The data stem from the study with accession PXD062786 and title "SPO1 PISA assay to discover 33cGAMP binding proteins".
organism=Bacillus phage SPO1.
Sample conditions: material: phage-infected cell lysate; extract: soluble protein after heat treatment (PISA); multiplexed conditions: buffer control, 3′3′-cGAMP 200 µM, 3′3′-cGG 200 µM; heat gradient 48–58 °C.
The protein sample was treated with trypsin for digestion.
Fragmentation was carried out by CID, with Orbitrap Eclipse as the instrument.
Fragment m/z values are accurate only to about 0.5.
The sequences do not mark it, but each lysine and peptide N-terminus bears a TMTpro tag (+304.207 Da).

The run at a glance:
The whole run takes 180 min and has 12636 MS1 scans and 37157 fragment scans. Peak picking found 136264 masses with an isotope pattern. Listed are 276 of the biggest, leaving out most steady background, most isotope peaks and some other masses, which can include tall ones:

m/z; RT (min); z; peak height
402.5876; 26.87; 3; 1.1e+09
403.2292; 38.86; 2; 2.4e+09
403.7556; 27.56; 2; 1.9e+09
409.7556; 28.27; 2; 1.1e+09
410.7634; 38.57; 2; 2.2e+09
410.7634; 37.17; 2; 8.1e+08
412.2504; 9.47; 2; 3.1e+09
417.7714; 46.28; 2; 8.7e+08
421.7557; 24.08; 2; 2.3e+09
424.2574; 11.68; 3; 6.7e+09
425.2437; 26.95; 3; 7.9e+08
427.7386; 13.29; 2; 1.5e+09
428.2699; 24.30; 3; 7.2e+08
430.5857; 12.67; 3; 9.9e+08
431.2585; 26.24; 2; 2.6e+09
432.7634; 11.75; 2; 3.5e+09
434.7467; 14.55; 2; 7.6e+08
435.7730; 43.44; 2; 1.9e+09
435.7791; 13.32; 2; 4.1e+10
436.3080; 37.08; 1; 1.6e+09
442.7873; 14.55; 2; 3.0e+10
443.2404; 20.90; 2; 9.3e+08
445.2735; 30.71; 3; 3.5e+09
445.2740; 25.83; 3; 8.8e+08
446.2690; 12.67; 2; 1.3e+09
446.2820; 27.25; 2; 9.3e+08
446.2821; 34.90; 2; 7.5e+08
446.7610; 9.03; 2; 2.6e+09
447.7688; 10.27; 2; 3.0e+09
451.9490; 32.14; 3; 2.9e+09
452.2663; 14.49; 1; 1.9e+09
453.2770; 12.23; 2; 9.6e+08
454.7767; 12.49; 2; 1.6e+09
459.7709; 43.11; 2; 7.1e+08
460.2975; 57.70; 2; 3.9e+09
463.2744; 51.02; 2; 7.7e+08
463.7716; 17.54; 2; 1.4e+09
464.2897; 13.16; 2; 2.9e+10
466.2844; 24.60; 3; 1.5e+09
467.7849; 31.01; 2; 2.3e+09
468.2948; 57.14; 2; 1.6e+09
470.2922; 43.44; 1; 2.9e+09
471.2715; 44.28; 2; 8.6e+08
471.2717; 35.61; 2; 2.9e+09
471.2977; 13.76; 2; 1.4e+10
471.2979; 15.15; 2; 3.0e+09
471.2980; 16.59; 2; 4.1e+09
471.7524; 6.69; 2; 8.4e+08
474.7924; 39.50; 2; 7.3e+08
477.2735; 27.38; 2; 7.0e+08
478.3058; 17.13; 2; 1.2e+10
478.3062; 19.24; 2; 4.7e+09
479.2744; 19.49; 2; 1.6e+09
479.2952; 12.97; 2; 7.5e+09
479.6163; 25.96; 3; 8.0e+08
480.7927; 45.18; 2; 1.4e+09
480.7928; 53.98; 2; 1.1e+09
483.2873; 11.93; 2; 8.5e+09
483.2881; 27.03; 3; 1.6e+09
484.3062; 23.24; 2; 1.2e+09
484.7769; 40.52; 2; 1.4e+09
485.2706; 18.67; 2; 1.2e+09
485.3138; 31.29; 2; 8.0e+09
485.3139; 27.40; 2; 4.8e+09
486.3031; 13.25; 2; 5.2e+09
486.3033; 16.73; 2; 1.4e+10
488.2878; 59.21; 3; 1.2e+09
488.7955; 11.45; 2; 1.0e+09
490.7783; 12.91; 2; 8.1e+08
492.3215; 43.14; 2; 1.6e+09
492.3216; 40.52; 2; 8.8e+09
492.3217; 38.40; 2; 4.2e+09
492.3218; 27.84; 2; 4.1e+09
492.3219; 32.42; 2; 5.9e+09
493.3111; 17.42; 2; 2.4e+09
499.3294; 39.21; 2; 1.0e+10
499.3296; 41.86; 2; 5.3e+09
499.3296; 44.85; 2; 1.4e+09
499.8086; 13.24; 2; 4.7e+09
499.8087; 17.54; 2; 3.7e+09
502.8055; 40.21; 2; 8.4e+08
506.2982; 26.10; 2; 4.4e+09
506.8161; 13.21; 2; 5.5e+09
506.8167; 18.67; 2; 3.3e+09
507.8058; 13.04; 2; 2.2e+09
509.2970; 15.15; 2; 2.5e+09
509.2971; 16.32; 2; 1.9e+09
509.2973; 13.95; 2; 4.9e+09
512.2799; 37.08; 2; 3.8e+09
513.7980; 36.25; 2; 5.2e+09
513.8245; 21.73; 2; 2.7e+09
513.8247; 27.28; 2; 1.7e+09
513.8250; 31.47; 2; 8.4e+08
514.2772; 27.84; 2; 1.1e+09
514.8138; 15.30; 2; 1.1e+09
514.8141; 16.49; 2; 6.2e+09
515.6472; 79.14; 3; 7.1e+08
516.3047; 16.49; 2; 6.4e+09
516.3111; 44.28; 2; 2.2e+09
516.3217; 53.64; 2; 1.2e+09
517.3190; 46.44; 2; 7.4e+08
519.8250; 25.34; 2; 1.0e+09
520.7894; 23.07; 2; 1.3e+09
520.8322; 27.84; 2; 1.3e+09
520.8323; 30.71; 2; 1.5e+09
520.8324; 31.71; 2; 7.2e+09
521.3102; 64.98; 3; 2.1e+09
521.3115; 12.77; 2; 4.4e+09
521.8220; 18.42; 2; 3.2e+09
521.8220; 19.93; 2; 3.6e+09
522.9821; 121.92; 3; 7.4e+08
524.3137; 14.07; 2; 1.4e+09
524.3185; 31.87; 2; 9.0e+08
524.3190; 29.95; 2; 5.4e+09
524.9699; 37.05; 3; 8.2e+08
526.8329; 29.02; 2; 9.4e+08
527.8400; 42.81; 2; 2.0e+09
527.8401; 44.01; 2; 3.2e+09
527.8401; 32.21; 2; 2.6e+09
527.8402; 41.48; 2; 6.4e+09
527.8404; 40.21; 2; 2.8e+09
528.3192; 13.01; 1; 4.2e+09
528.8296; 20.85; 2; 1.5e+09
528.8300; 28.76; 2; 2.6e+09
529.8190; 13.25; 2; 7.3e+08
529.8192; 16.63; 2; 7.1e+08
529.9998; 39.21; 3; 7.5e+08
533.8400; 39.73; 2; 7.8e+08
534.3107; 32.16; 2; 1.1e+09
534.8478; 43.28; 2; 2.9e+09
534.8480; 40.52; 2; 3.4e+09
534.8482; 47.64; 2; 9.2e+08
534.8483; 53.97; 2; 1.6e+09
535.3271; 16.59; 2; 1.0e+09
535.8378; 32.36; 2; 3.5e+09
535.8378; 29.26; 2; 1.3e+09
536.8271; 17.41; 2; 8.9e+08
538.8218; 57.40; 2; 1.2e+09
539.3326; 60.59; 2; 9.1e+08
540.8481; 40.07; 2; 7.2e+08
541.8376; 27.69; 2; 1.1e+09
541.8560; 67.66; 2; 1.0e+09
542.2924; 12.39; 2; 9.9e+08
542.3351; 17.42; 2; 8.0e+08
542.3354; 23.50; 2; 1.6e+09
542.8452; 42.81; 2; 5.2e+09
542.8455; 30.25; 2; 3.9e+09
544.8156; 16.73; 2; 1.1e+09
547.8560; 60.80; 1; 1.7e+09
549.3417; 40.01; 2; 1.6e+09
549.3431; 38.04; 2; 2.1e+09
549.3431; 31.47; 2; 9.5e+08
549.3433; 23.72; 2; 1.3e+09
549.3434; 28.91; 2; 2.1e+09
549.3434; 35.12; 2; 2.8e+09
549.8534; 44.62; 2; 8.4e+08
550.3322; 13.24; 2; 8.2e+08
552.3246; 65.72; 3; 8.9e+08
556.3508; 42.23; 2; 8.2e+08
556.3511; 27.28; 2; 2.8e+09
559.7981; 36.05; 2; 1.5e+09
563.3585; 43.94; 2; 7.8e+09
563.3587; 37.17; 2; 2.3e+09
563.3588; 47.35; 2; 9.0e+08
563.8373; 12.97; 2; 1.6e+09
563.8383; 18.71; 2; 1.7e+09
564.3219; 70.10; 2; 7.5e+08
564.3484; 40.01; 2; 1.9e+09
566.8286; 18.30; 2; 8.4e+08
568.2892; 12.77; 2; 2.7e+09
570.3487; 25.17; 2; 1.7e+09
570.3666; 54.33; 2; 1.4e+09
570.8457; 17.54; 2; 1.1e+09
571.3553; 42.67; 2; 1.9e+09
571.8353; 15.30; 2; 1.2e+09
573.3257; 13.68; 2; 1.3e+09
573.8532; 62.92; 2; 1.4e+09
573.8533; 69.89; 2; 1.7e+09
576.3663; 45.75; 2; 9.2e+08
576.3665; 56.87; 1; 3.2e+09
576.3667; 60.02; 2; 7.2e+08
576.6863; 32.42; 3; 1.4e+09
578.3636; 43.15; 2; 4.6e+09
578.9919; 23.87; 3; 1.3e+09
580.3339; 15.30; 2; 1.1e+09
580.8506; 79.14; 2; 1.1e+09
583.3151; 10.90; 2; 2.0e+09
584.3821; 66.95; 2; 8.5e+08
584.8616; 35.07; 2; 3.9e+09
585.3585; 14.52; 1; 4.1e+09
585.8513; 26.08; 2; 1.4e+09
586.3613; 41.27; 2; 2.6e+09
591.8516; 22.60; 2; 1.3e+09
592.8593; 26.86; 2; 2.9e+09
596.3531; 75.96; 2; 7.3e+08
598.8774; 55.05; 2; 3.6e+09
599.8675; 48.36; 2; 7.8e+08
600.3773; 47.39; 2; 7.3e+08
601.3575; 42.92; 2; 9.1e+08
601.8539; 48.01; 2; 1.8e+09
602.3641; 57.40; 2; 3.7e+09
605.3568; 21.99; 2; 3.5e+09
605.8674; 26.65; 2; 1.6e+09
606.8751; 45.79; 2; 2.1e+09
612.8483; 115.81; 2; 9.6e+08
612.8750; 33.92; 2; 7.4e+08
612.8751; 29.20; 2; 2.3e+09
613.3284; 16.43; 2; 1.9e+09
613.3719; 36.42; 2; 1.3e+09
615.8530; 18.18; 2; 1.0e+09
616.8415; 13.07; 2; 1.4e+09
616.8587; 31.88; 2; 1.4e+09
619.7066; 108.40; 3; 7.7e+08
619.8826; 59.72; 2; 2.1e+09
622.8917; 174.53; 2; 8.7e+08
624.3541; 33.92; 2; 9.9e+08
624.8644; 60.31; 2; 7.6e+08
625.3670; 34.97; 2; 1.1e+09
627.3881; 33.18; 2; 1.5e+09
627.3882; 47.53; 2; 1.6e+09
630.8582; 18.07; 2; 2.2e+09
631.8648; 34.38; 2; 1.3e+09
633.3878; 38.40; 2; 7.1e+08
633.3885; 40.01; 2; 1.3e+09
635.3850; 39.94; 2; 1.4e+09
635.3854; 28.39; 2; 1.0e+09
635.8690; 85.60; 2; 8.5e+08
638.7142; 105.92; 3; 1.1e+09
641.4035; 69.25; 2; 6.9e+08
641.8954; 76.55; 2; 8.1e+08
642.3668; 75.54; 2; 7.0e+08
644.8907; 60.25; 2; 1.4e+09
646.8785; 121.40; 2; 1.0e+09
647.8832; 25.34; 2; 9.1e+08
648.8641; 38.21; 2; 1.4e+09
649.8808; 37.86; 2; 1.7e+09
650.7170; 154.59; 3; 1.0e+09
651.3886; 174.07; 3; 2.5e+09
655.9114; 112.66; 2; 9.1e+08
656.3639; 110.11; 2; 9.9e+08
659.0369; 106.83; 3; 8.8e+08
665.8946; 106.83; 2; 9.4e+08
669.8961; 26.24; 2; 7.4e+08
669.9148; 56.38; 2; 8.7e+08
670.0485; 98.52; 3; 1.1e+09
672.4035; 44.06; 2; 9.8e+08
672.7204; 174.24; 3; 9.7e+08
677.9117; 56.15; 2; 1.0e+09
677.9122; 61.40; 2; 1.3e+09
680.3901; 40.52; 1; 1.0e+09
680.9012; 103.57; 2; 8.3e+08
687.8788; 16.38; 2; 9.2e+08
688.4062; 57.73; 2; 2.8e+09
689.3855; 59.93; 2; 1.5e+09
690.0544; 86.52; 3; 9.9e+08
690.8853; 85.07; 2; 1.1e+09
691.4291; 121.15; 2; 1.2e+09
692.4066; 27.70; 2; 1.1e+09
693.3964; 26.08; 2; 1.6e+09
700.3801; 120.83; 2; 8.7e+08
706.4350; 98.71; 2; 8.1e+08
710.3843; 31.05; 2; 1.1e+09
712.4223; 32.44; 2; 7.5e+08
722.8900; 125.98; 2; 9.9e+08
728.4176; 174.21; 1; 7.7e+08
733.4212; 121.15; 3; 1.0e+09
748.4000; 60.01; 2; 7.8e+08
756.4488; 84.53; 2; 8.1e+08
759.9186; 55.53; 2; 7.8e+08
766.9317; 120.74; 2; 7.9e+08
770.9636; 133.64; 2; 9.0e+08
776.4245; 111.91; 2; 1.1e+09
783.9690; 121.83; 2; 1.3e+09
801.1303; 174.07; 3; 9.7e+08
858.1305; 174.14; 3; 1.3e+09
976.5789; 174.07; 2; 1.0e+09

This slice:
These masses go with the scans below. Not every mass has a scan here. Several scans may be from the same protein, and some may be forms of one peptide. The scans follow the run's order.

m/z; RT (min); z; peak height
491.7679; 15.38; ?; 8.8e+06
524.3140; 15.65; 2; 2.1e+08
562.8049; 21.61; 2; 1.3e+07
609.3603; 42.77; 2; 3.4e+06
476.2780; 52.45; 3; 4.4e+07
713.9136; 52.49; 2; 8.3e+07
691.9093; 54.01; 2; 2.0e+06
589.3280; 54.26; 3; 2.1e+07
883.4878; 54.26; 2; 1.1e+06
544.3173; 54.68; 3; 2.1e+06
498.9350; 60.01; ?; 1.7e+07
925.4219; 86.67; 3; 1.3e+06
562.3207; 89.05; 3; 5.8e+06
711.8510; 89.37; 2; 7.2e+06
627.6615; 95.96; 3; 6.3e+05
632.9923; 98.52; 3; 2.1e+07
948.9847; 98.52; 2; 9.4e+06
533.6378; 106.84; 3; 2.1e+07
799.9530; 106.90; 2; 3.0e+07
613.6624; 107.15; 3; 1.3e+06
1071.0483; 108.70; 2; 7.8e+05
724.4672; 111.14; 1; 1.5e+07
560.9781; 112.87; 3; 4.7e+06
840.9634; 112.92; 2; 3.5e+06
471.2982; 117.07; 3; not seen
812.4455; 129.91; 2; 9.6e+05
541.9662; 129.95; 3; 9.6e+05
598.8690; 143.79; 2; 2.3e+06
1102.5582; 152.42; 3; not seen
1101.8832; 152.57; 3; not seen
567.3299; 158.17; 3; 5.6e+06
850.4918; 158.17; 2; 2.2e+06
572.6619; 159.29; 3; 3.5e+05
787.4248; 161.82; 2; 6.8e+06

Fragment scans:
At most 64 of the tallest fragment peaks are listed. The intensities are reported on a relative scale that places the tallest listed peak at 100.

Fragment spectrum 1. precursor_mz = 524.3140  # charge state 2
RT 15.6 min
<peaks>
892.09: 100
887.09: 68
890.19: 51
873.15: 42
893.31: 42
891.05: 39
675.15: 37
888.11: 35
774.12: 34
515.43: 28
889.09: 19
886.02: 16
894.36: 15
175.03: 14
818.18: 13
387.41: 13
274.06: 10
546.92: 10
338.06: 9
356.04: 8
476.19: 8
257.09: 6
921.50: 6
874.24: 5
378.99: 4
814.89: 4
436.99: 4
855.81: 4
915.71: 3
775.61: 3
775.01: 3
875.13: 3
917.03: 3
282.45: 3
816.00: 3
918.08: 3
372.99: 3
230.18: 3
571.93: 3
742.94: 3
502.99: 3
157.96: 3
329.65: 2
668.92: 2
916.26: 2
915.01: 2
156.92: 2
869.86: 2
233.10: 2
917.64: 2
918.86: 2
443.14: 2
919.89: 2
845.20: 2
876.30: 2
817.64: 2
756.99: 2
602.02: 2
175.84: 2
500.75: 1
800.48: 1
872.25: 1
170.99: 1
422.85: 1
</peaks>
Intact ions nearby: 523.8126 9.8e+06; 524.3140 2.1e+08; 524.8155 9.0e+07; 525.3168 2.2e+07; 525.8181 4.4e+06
Rank 1: GNAQVVR
Match confidence: 55%
Could also be: none close
Fragment assignments:
| m/z | ion |
|---|---|
| 156.92 | y1-H2O |
| 157.96 | y1-NH3 |
| 175.03 | y1 |
| 257.09 | y2-NH3 |
| 274.06 | y2 |
| 356.04 | y3-NH3 |
| 372.99 | y3 |
| 476.19 | b2 |
| 515.43 | precursor-H2O++ |
| 546.92 | b3 |
| 675.15 | b4 |
| 774.12 | b5 |
| 775.01 | b5 iso1 |
| 873.15 | b6 |
| 874.24 | b6 iso1 |

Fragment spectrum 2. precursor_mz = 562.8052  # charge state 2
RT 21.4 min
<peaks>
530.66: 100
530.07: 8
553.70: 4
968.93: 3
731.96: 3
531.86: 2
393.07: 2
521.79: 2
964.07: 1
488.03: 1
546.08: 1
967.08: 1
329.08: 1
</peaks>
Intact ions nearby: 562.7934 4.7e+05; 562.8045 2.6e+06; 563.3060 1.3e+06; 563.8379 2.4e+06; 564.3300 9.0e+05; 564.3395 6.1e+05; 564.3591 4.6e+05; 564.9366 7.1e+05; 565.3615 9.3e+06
Rank 1: QLGEAM[Oxidation]R
Match confidence: 70%
Could also be: none close
Fragment assignments:
| m/z | ion |
|---|---|
| 546.08 | b2 |
| 553.70 | precursor-H2O++ |
| 731.96 | b4 |

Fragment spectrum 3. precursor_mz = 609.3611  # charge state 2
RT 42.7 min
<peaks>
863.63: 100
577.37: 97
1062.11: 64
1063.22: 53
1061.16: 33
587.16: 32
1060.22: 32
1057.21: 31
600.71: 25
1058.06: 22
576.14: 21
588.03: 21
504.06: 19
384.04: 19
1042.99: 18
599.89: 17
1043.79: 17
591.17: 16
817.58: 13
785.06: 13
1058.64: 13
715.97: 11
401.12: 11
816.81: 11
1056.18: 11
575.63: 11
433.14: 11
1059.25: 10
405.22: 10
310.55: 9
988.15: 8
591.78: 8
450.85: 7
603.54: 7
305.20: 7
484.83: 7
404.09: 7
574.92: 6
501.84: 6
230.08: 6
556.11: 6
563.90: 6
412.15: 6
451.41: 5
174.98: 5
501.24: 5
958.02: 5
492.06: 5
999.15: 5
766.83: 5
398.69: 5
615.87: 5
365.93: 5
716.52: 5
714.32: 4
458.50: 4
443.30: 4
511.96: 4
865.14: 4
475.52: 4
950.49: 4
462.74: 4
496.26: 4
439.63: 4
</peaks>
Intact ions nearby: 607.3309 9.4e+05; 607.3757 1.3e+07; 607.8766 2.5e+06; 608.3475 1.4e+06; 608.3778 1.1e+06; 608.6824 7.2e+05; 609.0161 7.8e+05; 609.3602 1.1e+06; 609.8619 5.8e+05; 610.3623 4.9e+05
Rank 1: QAVLTPER
Match confidence: 90%
Could also be: none close
Fragment assignments:
| m/z | ion |
|---|---|
| 174.98 | y1 |
| 384.04 | y3-NH3 or y7-H2O++ |
| 401.12 | y3 |
| 405.22 | a1 |
| 433.14 | b1 |
| 504.06 | b2 |
| 714.32 | y6 |
| 785.06 | y7 |
| 817.58 | b5 |

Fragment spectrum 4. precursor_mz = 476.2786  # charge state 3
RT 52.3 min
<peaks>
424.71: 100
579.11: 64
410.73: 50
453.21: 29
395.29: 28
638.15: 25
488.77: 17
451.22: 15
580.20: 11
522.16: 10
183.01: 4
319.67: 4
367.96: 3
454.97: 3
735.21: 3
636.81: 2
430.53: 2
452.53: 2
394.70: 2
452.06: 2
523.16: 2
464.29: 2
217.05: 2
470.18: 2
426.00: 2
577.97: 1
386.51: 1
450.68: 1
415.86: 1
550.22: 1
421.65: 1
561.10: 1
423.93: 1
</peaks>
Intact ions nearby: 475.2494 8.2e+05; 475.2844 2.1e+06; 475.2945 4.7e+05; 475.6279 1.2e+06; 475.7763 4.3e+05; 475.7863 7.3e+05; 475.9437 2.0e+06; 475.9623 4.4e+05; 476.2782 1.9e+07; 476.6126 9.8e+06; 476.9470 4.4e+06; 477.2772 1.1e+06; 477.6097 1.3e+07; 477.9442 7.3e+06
Rank 1: EGM[Oxidation]PIGAK
Match confidence: 99%
Could also be: none close
Fragment assignments:
| m/z | ion |
|---|---|
| 319.67 | b3++ |
| 367.96 | b4++ |
| 395.29 | y5++ |
| 424.71 | b5++ |
| 451.22 | y1 |
| 452.06 | y1 iso1 |
| 453.21 | b6++ |
| 488.77 | b7++ |
| 522.16 | y2 |
| 523.16 | y2 iso1 |
| 579.11 | y3 |
| 580.20 | y3 iso1 |
| 638.15 | b3 |
| 735.21 | b4 |

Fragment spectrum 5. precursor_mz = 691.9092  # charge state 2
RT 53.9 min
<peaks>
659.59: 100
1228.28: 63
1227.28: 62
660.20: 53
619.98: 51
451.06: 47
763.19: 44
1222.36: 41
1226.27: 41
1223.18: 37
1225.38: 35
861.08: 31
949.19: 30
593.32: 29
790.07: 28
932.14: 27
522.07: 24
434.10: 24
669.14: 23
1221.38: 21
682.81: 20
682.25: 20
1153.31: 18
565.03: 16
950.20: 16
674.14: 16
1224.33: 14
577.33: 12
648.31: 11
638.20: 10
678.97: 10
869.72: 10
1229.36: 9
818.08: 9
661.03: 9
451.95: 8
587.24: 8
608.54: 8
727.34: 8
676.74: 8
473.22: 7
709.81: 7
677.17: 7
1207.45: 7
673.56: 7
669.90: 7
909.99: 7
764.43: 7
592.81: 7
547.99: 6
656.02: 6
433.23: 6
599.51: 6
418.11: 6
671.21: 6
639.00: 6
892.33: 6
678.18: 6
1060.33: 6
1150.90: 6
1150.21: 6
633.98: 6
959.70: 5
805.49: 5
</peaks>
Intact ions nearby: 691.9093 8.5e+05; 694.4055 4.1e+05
Rank 1: EGEGIAAK
Match confidence: 98%
Could also be: none close
Fragment assignments:
| m/z | ion |
|---|---|
| 434.10 | b1 or y1-NH3 |
| 451.06 | y1 |
| 451.95 | y1 iso1 |
| 522.07 | y2 |
| 593.32 | y3 |
| 619.98 | b3 |
| 677.17 | b4 |
| 682.81 | precursor-H2O++ |
| 763.19 | y5 |
| 790.07 | b5 |
| 861.08 | b6 |
| 892.33 | y6 |
| 932.14 | b7 |
| 949.19 | y7 |
| 950.20 | y7 iso1 |

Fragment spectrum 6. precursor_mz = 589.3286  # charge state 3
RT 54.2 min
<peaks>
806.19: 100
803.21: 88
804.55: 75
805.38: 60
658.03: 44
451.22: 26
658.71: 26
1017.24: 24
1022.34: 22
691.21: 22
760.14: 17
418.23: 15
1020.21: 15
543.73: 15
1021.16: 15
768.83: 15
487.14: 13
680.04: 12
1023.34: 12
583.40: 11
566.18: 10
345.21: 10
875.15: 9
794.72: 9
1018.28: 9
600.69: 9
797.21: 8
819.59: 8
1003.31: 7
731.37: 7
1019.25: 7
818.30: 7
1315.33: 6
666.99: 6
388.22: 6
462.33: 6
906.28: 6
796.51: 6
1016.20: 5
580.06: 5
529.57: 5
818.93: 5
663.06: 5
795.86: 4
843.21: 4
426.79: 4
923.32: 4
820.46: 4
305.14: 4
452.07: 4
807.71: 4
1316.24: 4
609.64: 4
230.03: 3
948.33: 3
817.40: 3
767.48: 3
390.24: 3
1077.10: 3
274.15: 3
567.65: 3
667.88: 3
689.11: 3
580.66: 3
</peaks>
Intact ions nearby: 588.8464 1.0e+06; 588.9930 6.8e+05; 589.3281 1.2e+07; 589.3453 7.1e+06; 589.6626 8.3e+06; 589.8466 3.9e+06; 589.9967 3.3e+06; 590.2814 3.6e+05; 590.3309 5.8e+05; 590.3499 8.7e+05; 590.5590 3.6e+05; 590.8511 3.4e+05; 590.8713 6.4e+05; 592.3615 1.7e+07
Rank 1: RVEYAYNDK
Match confidence: 99%
Could also be: none close
Fragment assignments:
| m/z | ion |
|---|---|
| 345.21 | b3++ |
| 418.23 | b4-NH3++ or b4-H2O++ |
| 426.79 | b4++ |
| 451.22 | y1 |
| 452.07 | y1 iso1 |
| 462.33 | b5++ |
| 543.73 | b6++ |
| 566.18 | y2 |
| 583.40 | precursor-H2O+++ |
| 600.69 | b7++ |
| 658.03 | b8++ |
| 680.04 | y3 |
| 689.11 | b3 |
| 843.21 | y4 |
| 923.32 | b5 |

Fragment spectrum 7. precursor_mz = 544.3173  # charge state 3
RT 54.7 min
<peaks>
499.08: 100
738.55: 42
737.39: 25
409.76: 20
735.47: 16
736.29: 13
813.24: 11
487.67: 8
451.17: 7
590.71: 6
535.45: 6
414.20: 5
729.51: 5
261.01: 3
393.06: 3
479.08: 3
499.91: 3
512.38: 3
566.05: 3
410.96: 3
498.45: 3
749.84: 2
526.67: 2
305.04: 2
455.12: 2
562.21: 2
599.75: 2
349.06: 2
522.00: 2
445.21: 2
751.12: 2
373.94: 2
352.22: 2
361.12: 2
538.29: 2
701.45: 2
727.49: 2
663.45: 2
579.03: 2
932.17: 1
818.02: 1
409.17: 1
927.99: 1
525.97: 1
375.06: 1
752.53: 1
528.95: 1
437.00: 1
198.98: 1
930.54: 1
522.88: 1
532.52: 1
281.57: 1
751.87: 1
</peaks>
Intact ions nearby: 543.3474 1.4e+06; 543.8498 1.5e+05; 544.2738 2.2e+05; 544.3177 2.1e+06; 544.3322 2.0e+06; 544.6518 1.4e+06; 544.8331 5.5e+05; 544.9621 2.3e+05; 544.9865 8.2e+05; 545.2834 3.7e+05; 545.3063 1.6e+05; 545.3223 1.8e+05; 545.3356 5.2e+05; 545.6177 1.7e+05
Rank 1: RIEDAYQK
Match confidence: 90%
Could also be: none close
Fragment assignments:
| m/z | ion |
|---|---|
| 409.76 | b4++ |
| 445.21 | b5++ |
| 451.17 | y1 |
| 813.24 | y4 |

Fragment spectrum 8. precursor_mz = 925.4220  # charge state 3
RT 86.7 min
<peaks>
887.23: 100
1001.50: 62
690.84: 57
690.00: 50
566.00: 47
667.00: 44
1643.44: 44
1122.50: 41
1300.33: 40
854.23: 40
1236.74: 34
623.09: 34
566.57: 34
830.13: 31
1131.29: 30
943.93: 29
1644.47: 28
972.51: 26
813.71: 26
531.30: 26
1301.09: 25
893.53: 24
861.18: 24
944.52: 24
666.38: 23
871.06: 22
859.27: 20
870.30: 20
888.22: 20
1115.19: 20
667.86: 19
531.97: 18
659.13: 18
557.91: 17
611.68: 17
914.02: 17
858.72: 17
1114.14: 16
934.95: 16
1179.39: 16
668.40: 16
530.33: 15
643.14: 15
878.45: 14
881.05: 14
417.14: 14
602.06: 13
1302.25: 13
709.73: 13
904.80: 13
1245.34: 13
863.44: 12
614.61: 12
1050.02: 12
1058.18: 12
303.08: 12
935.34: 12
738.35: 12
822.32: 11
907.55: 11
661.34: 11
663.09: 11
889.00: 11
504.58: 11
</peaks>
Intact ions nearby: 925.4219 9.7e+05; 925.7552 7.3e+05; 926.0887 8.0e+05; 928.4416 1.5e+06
Rank 1: SGGGQYFGGGQNDNPFGGNQNNQR
Match confidence: 99%
Could also be: none close
Fragment assignments:
| m/z | ion |
|---|---|
| 303.08 | y2 |
| 417.14 | y3 |
| 531.30 | y4 |
| 566.00 | y10++ |
| 623.09 | y11++ |
| 659.13 | y5 |
| 822.32 | b14++ |
| 830.13 | y7 or y15++ |
| 854.23 | b6 |
| 859.27 | y16++ |
| 871.06 | b15++ |
| 887.23 | y8 |
| 888.22 | y8 iso1 |
| 935.34 | b16-H2O++ |
| 944.52 | b16++ |
| 1001.50 | b18++ or b7 |
| 1058.18 | b8 or b19++ |
| 1115.19 | b9 |
| 1122.50 | b20++ |
| 1131.29 | y10 |
| 1179.39 | b21++ |
| 1236.74 | b22++ |
| 1245.34 | y11 |
| 1300.33 | b23++ or b11 |
| 1643.44 | b14 |
| 1644.47 | b14 iso1 |

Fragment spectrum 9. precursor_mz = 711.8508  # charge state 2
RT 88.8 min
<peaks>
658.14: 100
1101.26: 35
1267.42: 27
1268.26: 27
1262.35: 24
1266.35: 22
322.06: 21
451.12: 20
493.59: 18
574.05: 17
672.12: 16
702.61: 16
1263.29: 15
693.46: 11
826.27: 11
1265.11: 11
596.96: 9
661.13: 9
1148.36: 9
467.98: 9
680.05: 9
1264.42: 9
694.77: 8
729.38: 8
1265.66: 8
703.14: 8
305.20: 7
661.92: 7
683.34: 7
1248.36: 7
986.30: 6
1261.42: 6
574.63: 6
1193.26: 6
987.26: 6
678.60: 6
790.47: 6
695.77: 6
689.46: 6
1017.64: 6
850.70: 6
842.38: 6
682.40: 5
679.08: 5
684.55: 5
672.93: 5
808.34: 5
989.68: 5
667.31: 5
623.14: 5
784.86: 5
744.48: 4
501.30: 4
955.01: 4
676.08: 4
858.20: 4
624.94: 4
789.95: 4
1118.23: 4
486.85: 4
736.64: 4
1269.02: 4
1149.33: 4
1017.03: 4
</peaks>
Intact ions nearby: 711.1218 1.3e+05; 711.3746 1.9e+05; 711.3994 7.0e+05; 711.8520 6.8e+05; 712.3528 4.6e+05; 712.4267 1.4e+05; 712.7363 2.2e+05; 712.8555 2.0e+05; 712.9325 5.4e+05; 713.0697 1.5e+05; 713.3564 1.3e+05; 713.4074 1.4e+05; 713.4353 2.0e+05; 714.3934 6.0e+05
Rank 1: YEFNNEFR
Match confidence: 99%
Could also be: none close
Fragment assignments:
| m/z | ion |
|---|---|
| 322.06 | y2 |
| 451.12 | y3 |
| 467.98 | b1 |
| 596.96 | b2 |
| 661.13 | y5-H2O |
| 679.08 | y5 |
| 702.61 | precursor-H2O++ |
| 808.34 | y6-H2O |
| 826.27 | y6 |
| 858.20 | b4 |
| 1101.26 | b6 |
| 1248.36 | b7 |

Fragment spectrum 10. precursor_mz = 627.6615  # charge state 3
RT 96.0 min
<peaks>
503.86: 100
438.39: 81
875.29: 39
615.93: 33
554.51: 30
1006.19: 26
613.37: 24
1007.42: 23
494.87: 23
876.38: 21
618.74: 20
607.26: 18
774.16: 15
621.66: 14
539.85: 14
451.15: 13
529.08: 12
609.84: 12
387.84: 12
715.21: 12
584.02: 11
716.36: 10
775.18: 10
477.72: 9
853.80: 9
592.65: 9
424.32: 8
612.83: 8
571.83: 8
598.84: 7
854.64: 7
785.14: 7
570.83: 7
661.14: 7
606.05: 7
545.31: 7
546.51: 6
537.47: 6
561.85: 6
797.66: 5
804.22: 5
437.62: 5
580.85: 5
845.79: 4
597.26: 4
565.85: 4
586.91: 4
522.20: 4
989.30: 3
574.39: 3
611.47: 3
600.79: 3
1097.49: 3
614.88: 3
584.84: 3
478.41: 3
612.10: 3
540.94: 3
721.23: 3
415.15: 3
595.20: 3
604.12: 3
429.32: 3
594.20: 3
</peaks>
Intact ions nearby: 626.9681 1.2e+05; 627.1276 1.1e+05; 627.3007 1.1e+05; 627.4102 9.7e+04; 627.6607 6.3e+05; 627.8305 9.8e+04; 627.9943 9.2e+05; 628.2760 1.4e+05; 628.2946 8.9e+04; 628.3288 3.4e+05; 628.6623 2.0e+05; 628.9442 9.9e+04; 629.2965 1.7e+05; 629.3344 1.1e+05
Rank 1: ADLGLTPTSDGNM[Oxidation]IR
Match confidence: 90%
Could also be: none close
Fragment assignments:
| m/z | ion |
|---|---|
| 438.39 | b6++ |
| 477.72 | b7-H2O++ |
| 503.86 | y9++ |
| 554.51 | y10++ |
| 604.12 | b3 |
| 606.05 | y5 |
| 621.66 | precursor-H2O+++ |
| 661.14 | b4 |
| 721.23 | y6 |
| 774.16 | b5 |
| 853.80 | b14++ |
| 875.29 | b6 |
| 876.38 | b6 iso1 |
| 1006.19 | y9 |

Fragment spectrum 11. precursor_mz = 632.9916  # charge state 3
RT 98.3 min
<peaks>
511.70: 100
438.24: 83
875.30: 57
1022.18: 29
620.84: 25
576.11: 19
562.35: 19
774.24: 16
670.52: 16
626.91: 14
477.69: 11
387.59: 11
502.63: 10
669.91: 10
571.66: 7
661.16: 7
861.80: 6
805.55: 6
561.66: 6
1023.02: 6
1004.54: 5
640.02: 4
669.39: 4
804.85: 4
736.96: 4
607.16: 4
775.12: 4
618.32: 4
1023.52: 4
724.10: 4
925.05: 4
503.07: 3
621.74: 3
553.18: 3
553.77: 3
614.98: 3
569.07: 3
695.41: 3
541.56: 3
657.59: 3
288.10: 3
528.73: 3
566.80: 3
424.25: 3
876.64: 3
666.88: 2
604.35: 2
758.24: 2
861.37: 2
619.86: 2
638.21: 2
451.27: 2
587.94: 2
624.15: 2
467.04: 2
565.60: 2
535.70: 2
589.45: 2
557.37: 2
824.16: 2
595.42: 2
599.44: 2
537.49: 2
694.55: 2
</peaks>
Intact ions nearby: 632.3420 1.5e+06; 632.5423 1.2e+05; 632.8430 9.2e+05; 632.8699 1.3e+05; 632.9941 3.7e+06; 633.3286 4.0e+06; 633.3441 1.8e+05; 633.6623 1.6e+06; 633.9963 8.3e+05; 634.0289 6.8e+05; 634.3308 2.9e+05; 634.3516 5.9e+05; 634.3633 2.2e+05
Against scan 10, the neutral mass is about 15.99 Da heavier. The peaks in common include scan 10's b4, b5, b6 and b6++. Shifted by that mass, divided by the ion's charge: that scan's y9 to 1022.18, y9++ to 511.70, y10++ to 562.35.
Rank 1: ADLGLTPTSDGNM[Dioxidation]IR
Match confidence: 90%
Could also be: none close
Fragment assignments:
| m/z | ion |
|---|---|
| 288.10 | y2 |
| 387.59 | b5++ |
| 438.24 | b6++ |
| 477.69 | b7-H2O++ |
| 502.63 | y9-H2O++ |
| 511.70 | y9++ |
| 562.35 | y10++ |
| 576.11 | a3 |
| 626.91 | precursor-H2O+++ |
| 661.16 | b4 |
| 774.24 | b5 |
| 775.12 | b5 iso1 |
| 824.16 | y7 |
| 875.30 | b6 |
| 1022.18 | y9 |
| 1023.02 | y9 iso1 |

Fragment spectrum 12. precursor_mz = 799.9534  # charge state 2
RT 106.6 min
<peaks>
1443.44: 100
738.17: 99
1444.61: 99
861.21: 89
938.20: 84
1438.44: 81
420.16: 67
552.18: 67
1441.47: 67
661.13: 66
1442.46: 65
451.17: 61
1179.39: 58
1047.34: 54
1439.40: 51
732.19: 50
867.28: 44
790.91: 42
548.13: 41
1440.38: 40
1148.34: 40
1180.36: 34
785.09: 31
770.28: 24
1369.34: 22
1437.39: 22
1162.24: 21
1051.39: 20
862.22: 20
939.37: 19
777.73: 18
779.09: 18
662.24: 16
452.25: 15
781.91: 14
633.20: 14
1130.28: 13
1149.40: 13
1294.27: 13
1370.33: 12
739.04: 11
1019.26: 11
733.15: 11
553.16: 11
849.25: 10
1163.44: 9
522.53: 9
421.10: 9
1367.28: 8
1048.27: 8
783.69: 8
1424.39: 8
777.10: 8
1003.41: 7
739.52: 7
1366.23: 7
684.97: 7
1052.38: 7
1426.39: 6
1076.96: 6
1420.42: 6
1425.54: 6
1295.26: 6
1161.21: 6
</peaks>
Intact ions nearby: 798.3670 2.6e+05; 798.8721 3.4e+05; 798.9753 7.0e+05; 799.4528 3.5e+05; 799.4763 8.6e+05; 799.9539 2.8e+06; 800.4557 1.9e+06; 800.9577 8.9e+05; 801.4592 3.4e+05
Rank 1: DQIAEWTK
Match confidence: 99%
Could also be: none close
Fragment assignments:
| m/z | ion |
|---|---|
| 420.16 | b1 |
| 421.10 | b1 iso1 |
| 451.17 | y1 |
| 452.25 | y1 iso1 |
| 548.13 | b2 |
| 552.18 | y2 |
| 553.16 | y2 iso1 |
| 633.20 | a3 |
| 661.13 | b3 |
| 662.24 | b3 iso1 |
| 732.19 | b4 |
| 733.15 | b4 iso1 |
| 738.17 | y3 |
| 739.04 | y3 iso1 |
| 790.91 | precursor-H2O++ |
| 849.25 | y4-H2O |
| 861.21 | b5 |
| 862.22 | b5 iso1 |
| 867.28 | y4 |
| 938.20 | y5 |
| 939.37 | y5 iso1 |
| 1047.34 | b6 |
| 1048.27 | b6 iso1 |
| 1051.39 | y6 |
| 1052.38 | y6 iso1 |
| 1130.28 | b7-H2O |
| 1148.34 | b7 |
| 1149.40 | b7 iso1 |
| 1179.39 | y7 |
| 1180.36 | y7 iso1 |

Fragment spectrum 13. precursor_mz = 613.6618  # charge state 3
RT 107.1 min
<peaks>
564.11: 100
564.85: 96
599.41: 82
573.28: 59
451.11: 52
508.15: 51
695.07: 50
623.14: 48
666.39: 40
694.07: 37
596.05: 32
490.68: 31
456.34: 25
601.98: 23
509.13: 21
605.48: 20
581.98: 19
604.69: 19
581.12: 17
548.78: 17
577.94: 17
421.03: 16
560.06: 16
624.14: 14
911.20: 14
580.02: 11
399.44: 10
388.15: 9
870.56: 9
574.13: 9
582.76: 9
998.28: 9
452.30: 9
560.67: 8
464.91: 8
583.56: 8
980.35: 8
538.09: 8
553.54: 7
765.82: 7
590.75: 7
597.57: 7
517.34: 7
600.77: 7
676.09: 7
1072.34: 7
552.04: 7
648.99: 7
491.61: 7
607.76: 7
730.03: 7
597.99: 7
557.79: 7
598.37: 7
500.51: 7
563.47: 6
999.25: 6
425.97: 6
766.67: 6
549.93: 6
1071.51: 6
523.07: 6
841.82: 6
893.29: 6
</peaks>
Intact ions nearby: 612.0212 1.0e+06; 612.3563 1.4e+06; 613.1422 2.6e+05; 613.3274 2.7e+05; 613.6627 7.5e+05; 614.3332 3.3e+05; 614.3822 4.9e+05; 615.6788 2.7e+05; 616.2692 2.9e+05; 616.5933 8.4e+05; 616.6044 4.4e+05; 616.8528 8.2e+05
Rank 1: SIDQYSFADGK
Match confidence: 99%
Could also be: none close
Fragment assignments:
| m/z | ion |
|---|---|
| 421.03 | y5++ |
| 451.11 | y1 |
| 452.30 | y1 iso1 |
| 456.34 | b5++ |
| 490.68 | b6-H2O++ |
| 508.15 | y2 |
| 509.13 | y2 iso1 |
| 564.11 | b7-H2O++ |
| 573.28 | b7++ |
| 623.14 | y3 |
| 624.14 | y3 iso1 |
| 666.39 | b9++ |
| 694.07 | y4 |
| 695.07 | b10++ |
| 893.29 | b5-H2O |
| 911.20 | b5 |
| 980.35 | b6-H2O |
| 998.28 | b6 |
| 999.25 | b6 iso1 |

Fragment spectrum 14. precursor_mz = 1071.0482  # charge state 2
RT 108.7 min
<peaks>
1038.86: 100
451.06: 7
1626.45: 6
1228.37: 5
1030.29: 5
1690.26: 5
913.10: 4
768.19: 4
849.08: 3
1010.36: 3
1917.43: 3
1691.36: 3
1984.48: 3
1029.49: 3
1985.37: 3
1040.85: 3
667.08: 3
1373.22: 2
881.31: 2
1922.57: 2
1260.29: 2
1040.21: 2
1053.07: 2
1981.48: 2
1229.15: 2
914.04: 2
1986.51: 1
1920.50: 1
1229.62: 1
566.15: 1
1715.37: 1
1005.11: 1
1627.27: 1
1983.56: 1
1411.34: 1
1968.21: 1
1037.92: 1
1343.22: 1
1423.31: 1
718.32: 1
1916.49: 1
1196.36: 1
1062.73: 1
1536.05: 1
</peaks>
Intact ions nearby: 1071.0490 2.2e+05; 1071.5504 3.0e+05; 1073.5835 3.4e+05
Rank 1: GM[Oxidation]TTSDFAEITTDK
Match confidence: 90%
Could also be: none close
Fragment assignments:
| m/z | ion |
|---|---|
| 451.06 | y1 |
| 566.15 | y2 |
| 667.08 | y3 |
| 768.19 | y4 |
| 881.31 | y5 |
| 913.10 | b6 |
| 914.04 | b6 iso1 |
| 1010.36 | y6 |
| 1228.37 | y8 |
| 1260.29 | b9 |
| 1373.22 | b10 |

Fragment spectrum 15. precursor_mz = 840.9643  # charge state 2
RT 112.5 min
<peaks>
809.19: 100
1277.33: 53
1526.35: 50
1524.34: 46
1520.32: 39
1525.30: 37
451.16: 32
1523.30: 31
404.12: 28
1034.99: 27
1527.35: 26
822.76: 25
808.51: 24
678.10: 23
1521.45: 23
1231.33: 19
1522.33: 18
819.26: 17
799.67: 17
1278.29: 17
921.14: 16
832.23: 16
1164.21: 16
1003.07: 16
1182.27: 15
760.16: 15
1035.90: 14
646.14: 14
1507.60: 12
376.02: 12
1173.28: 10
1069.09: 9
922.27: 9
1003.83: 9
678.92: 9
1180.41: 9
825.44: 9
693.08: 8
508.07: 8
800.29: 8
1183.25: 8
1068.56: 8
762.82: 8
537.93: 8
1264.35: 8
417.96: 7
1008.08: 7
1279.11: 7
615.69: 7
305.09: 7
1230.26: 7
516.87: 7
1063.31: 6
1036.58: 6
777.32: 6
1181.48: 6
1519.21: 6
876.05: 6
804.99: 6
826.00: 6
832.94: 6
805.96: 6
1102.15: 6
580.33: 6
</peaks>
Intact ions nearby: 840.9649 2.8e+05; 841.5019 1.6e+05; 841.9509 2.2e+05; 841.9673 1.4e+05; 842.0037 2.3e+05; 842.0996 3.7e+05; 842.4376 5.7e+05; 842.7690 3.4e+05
Rank 1: VLENGGEAVGLYR
Match confidence: 99%
Could also be: none close
Fragment assignments:
| m/z | ion |
|---|---|
| 376.02 | a1 |
| 404.12 | b1 or y7++ |
| 451.16 | y3 |
| 508.07 | y4 |
| 516.87 | b2 |
| 646.14 | b3 |
| 678.10 | y6 |
| 678.92 | y6 iso1 |
| 760.16 | b4 |
| 800.29 | b5-NH3 |
| 921.14 | y9 |
| 922.27 | y9 iso1 |
| 1003.07 | b7 |
| 1164.21 | y11 |
| 1173.28 | b9 |
| 1230.26 | b10 |
| 1277.33 | y12 |
| 1278.29 | y12 iso1 |

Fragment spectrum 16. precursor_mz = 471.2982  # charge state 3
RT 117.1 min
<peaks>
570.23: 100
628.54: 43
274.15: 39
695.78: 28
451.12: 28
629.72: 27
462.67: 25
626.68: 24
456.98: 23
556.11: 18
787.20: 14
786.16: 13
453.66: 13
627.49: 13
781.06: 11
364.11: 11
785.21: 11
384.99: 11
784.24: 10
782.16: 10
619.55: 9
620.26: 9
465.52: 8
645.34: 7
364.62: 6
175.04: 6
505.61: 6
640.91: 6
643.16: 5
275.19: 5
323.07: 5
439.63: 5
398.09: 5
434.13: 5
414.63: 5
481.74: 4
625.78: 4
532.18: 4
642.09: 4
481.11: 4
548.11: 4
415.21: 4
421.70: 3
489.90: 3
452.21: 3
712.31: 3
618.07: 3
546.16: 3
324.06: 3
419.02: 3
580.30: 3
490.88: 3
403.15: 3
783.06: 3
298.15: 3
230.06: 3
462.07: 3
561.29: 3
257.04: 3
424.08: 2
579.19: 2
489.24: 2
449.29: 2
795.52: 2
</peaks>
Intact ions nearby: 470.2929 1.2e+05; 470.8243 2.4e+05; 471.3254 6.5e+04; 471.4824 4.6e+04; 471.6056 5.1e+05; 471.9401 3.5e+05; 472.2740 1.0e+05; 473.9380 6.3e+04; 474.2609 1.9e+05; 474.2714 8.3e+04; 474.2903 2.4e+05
Rank 1: no reliable match

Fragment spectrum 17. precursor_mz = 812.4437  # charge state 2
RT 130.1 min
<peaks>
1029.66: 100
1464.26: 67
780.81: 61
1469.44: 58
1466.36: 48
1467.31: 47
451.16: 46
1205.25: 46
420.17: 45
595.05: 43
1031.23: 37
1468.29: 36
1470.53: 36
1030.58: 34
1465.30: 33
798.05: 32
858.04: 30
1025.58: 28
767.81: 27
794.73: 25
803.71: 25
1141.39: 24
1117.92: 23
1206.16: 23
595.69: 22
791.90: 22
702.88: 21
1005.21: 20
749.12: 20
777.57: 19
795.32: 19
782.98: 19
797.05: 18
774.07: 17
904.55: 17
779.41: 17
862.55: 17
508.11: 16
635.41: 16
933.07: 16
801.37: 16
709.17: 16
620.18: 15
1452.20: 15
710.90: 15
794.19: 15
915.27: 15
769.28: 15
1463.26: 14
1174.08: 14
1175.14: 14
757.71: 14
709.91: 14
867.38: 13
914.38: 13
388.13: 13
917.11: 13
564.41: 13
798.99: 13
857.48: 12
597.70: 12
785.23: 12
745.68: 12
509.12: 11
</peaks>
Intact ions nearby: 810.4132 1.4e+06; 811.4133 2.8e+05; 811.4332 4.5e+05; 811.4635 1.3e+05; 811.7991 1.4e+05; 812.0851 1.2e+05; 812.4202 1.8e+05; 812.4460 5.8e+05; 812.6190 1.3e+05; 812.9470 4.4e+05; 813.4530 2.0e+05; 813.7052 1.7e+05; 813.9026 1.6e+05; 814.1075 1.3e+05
Rank 1: DSIFFDSGK
Match confidence: 90%
Could also be: none close
Fragment assignments:
| m/z | ion |
|---|---|
| 420.17 | b1 |
| 451.16 | y1 |
| 595.69 | y3 |
| 803.71 | precursor-H2O++ |
| 857.48 | y5 |
| 1029.66 | b6 |
| 1030.58 | b6 iso1 |
| 1117.92 | y7 |

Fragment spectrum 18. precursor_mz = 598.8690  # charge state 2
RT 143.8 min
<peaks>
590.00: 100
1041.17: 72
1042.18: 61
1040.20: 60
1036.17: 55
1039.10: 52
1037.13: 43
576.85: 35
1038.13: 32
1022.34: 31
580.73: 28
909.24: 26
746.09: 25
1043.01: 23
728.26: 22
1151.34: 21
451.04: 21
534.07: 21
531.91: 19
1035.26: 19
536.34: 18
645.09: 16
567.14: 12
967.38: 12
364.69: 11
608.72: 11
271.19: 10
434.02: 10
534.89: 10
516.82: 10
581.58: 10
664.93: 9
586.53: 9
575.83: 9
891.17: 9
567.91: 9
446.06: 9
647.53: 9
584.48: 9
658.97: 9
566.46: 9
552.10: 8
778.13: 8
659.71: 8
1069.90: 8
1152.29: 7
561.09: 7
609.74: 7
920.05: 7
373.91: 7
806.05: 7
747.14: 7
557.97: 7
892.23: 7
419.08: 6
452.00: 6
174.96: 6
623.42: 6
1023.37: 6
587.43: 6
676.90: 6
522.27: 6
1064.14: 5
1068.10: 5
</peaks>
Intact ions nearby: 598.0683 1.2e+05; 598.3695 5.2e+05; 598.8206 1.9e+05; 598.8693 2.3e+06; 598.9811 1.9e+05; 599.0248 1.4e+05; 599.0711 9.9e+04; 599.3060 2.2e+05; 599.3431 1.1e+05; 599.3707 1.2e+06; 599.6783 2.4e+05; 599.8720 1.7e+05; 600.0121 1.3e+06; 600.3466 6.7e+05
Rank 1: NLLTYLR
Match confidence: 99%
Could also be: none close
Fragment assignments:
| m/z | ion |
|---|---|
| 174.96 | y1 |
| 419.08 | b1 |
| 434.02 | y3-NH3 |
| 451.04 | y3 |
| 452.00 | y3 iso1 |
| 531.91 | b2 |
| 534.07 | y4-H2O |
| 534.89 | y4-H2O iso1 |
| 552.10 | y4 |
| 590.00 | precursor-H2O++ |
| 645.09 | b3 |
| 664.93 | y5 |
| 728.26 | b4-H2O |
| 746.09 | b4 |
| 747.14 | b4 iso1 |
| 778.13 | y6 |
| 891.17 | b5-H2O |
| 909.24 | b5 |
| 1022.34 | b6 |
| 1023.37 | b6 iso1 |

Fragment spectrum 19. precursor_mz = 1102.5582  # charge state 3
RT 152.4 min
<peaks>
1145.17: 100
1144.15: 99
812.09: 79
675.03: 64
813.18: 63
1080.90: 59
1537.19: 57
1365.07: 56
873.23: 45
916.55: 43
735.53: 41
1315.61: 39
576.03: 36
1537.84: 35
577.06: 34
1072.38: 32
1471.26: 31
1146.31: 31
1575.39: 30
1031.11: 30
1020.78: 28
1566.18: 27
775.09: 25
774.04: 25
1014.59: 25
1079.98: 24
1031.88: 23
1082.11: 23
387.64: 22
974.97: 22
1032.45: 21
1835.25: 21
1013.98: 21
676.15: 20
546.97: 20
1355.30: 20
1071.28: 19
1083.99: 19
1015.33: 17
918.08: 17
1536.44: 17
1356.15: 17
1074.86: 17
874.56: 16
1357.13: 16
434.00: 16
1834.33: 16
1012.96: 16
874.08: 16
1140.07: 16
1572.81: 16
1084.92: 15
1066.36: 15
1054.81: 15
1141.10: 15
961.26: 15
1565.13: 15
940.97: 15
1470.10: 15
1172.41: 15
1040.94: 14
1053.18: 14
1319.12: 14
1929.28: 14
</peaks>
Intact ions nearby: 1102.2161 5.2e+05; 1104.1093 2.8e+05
Rank 1: EIQVVSAIPDDFTDNSQGSAIHVTQDGR as its M+2 isotope
Match confidence: 70%
Could also be: EIQVVSAIPDDFTDNSQGSAIHVTQ[Deamidated]DGR as its M+1 isotope (10%); EIQVVSAIPDDFTDN[Deamidated]SQGSAIHVTQDGR as its M+1 isotope (5%)
The extra dalton could be deamidation or an isotope peak.
Fragment assignments, assuming the first:
| m/z | ion |
|---|---|
| 387.64 | b4++ |
| 434.00 | b1 |
| 546.97 | b2 |
| 576.03 | y5 |
| 675.03 | y6 or b3 |
| 735.53 | y14++ |
| 774.04 | b4 |
| 812.09 | y7 |
| 873.23 | b5 |
| 874.08 | b5 iso1 |
| 916.55 | y17++ |
| 918.08 | b14++ |
| 974.97 | b15++ |
| 1071.28 | y20-H2O++ |
| 1080.90 | y20++ |
| 1172.41 | y22++ |
| 1315.61 | b22++ or y25++ |
| 1355.30 | y13 |
| 1356.15 | y13 iso1 |
| 1365.07 | b23++ |
| 1470.10 | b25-H2O++ |
| 1537.19 | b26++ |
| 1565.13 | b27++ |

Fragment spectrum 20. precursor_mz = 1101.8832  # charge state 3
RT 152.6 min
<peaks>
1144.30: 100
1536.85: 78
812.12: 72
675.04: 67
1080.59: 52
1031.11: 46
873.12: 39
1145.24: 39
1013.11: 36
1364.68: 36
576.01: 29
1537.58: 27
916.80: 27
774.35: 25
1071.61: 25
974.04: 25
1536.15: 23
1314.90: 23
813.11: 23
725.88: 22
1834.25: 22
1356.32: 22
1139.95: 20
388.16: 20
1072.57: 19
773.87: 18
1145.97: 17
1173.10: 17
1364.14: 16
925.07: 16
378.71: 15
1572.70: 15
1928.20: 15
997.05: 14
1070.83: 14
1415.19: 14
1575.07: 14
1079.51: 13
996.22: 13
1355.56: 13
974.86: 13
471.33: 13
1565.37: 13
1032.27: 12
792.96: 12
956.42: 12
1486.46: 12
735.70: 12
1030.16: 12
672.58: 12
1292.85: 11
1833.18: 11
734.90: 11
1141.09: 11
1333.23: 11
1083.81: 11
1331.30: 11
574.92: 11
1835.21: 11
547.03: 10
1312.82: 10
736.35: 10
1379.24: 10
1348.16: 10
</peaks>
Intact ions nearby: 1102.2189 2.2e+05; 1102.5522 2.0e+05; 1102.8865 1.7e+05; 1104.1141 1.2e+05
Rank 1: EIQVVSAIPDDFTDNSQGSAIHVTQDGR
Match confidence: 99%
Could also be: none close
Fragment assignments:
| m/z | ion |
|---|---|
| 547.03 | b2 |
| 576.01 | y5 |
| 675.04 | y6 or b3 |
| 734.90 | y14++ |
| 792.96 | y15++ |
| 812.12 | y7 |
| 813.11 | y7 iso1 |
| 873.12 | b5 |
| 916.80 | y17++ |
| 925.07 | y8 |
| 974.04 | y18++ |
| 996.22 | y9 |
| 1031.11 | b7 |
| 1032.27 | b7 iso1 |
| 1080.59 | y20++ |
| 1144.30 | b8 |
| 1145.24 | b8 iso1 |
| 1314.90 | y25++ or b22++ |
| 1355.56 | b23-H2O++ or y13 |
| 1356.32 | b10 |
| 1364.68 | b23++ |
| 1379.24 | y26++ |
| 1415.19 | b24++ |
| 1536.85 | b26++ |
| 1565.37 | b27++ |

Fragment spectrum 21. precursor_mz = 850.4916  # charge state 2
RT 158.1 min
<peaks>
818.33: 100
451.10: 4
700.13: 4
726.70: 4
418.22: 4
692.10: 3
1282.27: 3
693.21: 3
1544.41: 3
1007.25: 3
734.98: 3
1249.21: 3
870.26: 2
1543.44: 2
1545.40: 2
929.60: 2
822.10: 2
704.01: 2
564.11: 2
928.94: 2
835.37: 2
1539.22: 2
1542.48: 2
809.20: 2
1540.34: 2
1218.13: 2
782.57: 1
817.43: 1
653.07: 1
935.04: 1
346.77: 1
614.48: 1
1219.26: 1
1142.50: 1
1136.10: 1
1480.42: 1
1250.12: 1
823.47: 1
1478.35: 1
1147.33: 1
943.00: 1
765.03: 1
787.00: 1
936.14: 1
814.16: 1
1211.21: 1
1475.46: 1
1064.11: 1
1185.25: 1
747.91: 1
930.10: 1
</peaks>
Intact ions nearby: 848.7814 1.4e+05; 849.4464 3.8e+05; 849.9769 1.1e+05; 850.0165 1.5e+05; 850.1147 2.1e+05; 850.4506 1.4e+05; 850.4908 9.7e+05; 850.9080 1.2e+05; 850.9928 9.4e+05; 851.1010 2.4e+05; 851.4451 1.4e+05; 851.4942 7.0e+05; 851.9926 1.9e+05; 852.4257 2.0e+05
Rank 1: IAM[Oxidation]EIEELK
Match confidence: 90%
Could also be: none close
Fragment assignments:
| m/z | ion |
|---|---|
| 418.22 | b1 |
| 451.10 | y1 |
| 564.11 | y2 |
| 822.10 | y4 |
| 1007.25 | b6 |
| 1249.21 | b8 |
| 1250.12 | b8 iso1 |
| 1282.27 | y8 |

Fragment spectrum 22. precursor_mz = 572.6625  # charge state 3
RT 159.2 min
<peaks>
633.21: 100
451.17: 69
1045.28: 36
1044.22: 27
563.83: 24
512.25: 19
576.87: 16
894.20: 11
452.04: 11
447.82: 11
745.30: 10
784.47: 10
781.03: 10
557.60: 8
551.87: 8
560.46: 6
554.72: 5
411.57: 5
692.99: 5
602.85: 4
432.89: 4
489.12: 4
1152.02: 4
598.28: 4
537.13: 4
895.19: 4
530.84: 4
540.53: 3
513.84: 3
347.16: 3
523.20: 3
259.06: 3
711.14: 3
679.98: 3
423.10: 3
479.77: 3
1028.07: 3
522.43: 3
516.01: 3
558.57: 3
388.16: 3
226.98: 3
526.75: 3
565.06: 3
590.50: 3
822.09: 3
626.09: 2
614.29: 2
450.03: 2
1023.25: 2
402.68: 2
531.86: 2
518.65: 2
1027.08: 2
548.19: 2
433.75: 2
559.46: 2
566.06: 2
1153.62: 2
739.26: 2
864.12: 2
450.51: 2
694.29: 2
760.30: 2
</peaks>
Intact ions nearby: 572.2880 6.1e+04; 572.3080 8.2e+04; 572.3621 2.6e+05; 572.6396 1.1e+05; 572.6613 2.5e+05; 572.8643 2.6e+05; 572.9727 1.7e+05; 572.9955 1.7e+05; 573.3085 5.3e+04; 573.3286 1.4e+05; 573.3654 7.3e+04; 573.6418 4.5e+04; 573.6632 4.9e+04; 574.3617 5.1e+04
Rank 1: IAM[Dioxidation]EIEELK
Match confidence: 90%
Could also be: none close
Fragment assignments:
| m/z | ion |
|---|---|
| 411.57 | y4++ |
| 447.82 | b5++ |
| 451.17 | y1 |
| 452.04 | y1 iso1 |
| 489.12 | b2 |
| 512.25 | b6++ |
| 576.87 | b7++ |
| 614.29 | y7++ |
| 633.21 | b8++ |
| 781.03 | b4 |
| 894.20 | b5 |
| 895.19 | b5 iso1 |
| 1023.25 | b6 |

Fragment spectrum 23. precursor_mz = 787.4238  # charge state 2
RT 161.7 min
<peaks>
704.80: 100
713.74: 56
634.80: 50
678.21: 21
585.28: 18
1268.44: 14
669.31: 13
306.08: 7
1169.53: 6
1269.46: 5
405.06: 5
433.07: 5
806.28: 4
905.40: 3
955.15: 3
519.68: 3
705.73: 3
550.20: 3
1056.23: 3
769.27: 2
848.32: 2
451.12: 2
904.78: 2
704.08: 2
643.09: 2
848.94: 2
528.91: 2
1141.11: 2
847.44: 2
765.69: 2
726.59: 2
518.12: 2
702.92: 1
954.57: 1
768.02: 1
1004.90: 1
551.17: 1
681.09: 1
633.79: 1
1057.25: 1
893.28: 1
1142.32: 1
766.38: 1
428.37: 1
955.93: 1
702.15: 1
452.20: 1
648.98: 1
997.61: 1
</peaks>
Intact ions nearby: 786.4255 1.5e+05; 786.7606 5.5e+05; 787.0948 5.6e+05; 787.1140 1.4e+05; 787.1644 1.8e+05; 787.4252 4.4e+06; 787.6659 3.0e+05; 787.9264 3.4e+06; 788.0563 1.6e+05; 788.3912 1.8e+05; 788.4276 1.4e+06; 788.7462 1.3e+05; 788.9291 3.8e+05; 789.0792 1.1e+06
Rank 1: QPLYSYIVSAE
Match confidence: 90%
Could also be: none close
Fragment assignments:
| m/z | ion |
|---|---|
| 306.08 | y3 |
| 433.07 | b1 |
| 806.28 | b4 |
| 1056.23 | b6 |
| 1057.25 | b6 iso1 |
| 1169.53 | b7 |
| 1268.44 | b8 |
| 1269.46 | b8 iso1 |

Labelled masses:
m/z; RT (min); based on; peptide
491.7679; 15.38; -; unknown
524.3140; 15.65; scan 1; GNAQVVR (uncertain)
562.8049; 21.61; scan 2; QLGEAM[Oxidation]R (uncertain)
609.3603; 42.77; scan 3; QAVLTPER
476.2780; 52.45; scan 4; EGM[Oxidation]PIGAK
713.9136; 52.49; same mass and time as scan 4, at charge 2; EGM[Oxidation]PIGAK
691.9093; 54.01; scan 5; EGEGIAAK
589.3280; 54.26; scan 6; RVEYAYNDK
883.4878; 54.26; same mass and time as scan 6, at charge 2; RVEYAYNDK
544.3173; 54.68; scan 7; RIEDAYQK
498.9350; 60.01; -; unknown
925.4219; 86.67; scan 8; SGGGQYFGGGQNDNPFGGNQNNQR
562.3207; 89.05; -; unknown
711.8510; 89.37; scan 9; YEFNNEFR
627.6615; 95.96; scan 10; ADLGLTPTSDGNM[Oxidation]IR
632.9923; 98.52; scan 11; ADLGLTPTSDGNM[Dioxidation]IR
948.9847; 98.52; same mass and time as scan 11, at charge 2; ADLGLTPTSDGNM[Dioxidation]IR
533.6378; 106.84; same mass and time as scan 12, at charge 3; DQIAEWTK
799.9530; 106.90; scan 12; DQIAEWTK
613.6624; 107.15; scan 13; SIDQYSFADGK
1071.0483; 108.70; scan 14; GM[Oxidation]TTSDFAEITTDK
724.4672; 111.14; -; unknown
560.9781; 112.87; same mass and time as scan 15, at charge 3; VLENGGEAVGLYR
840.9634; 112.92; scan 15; VLENGGEAVGLYR
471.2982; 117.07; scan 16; unknown
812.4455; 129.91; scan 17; DSIFFDSGK
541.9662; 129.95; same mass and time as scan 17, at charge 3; DSIFFDSGK
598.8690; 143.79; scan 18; NLLTYLR
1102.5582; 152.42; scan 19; EIQVVSAIPDDFTDNSQGSAIHVTQDGR as its M+2 isotope (uncertain)
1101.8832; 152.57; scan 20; EIQVVSAIPDDFTDNSQGSAIHVTQDGR
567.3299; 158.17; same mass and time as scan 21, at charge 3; IAM[Oxidation]EIEELK
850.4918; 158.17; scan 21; IAM[Oxidation]EIEELK
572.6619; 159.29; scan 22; IAM[Dioxidation]EIEELK
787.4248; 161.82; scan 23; QPLYSYIVSAE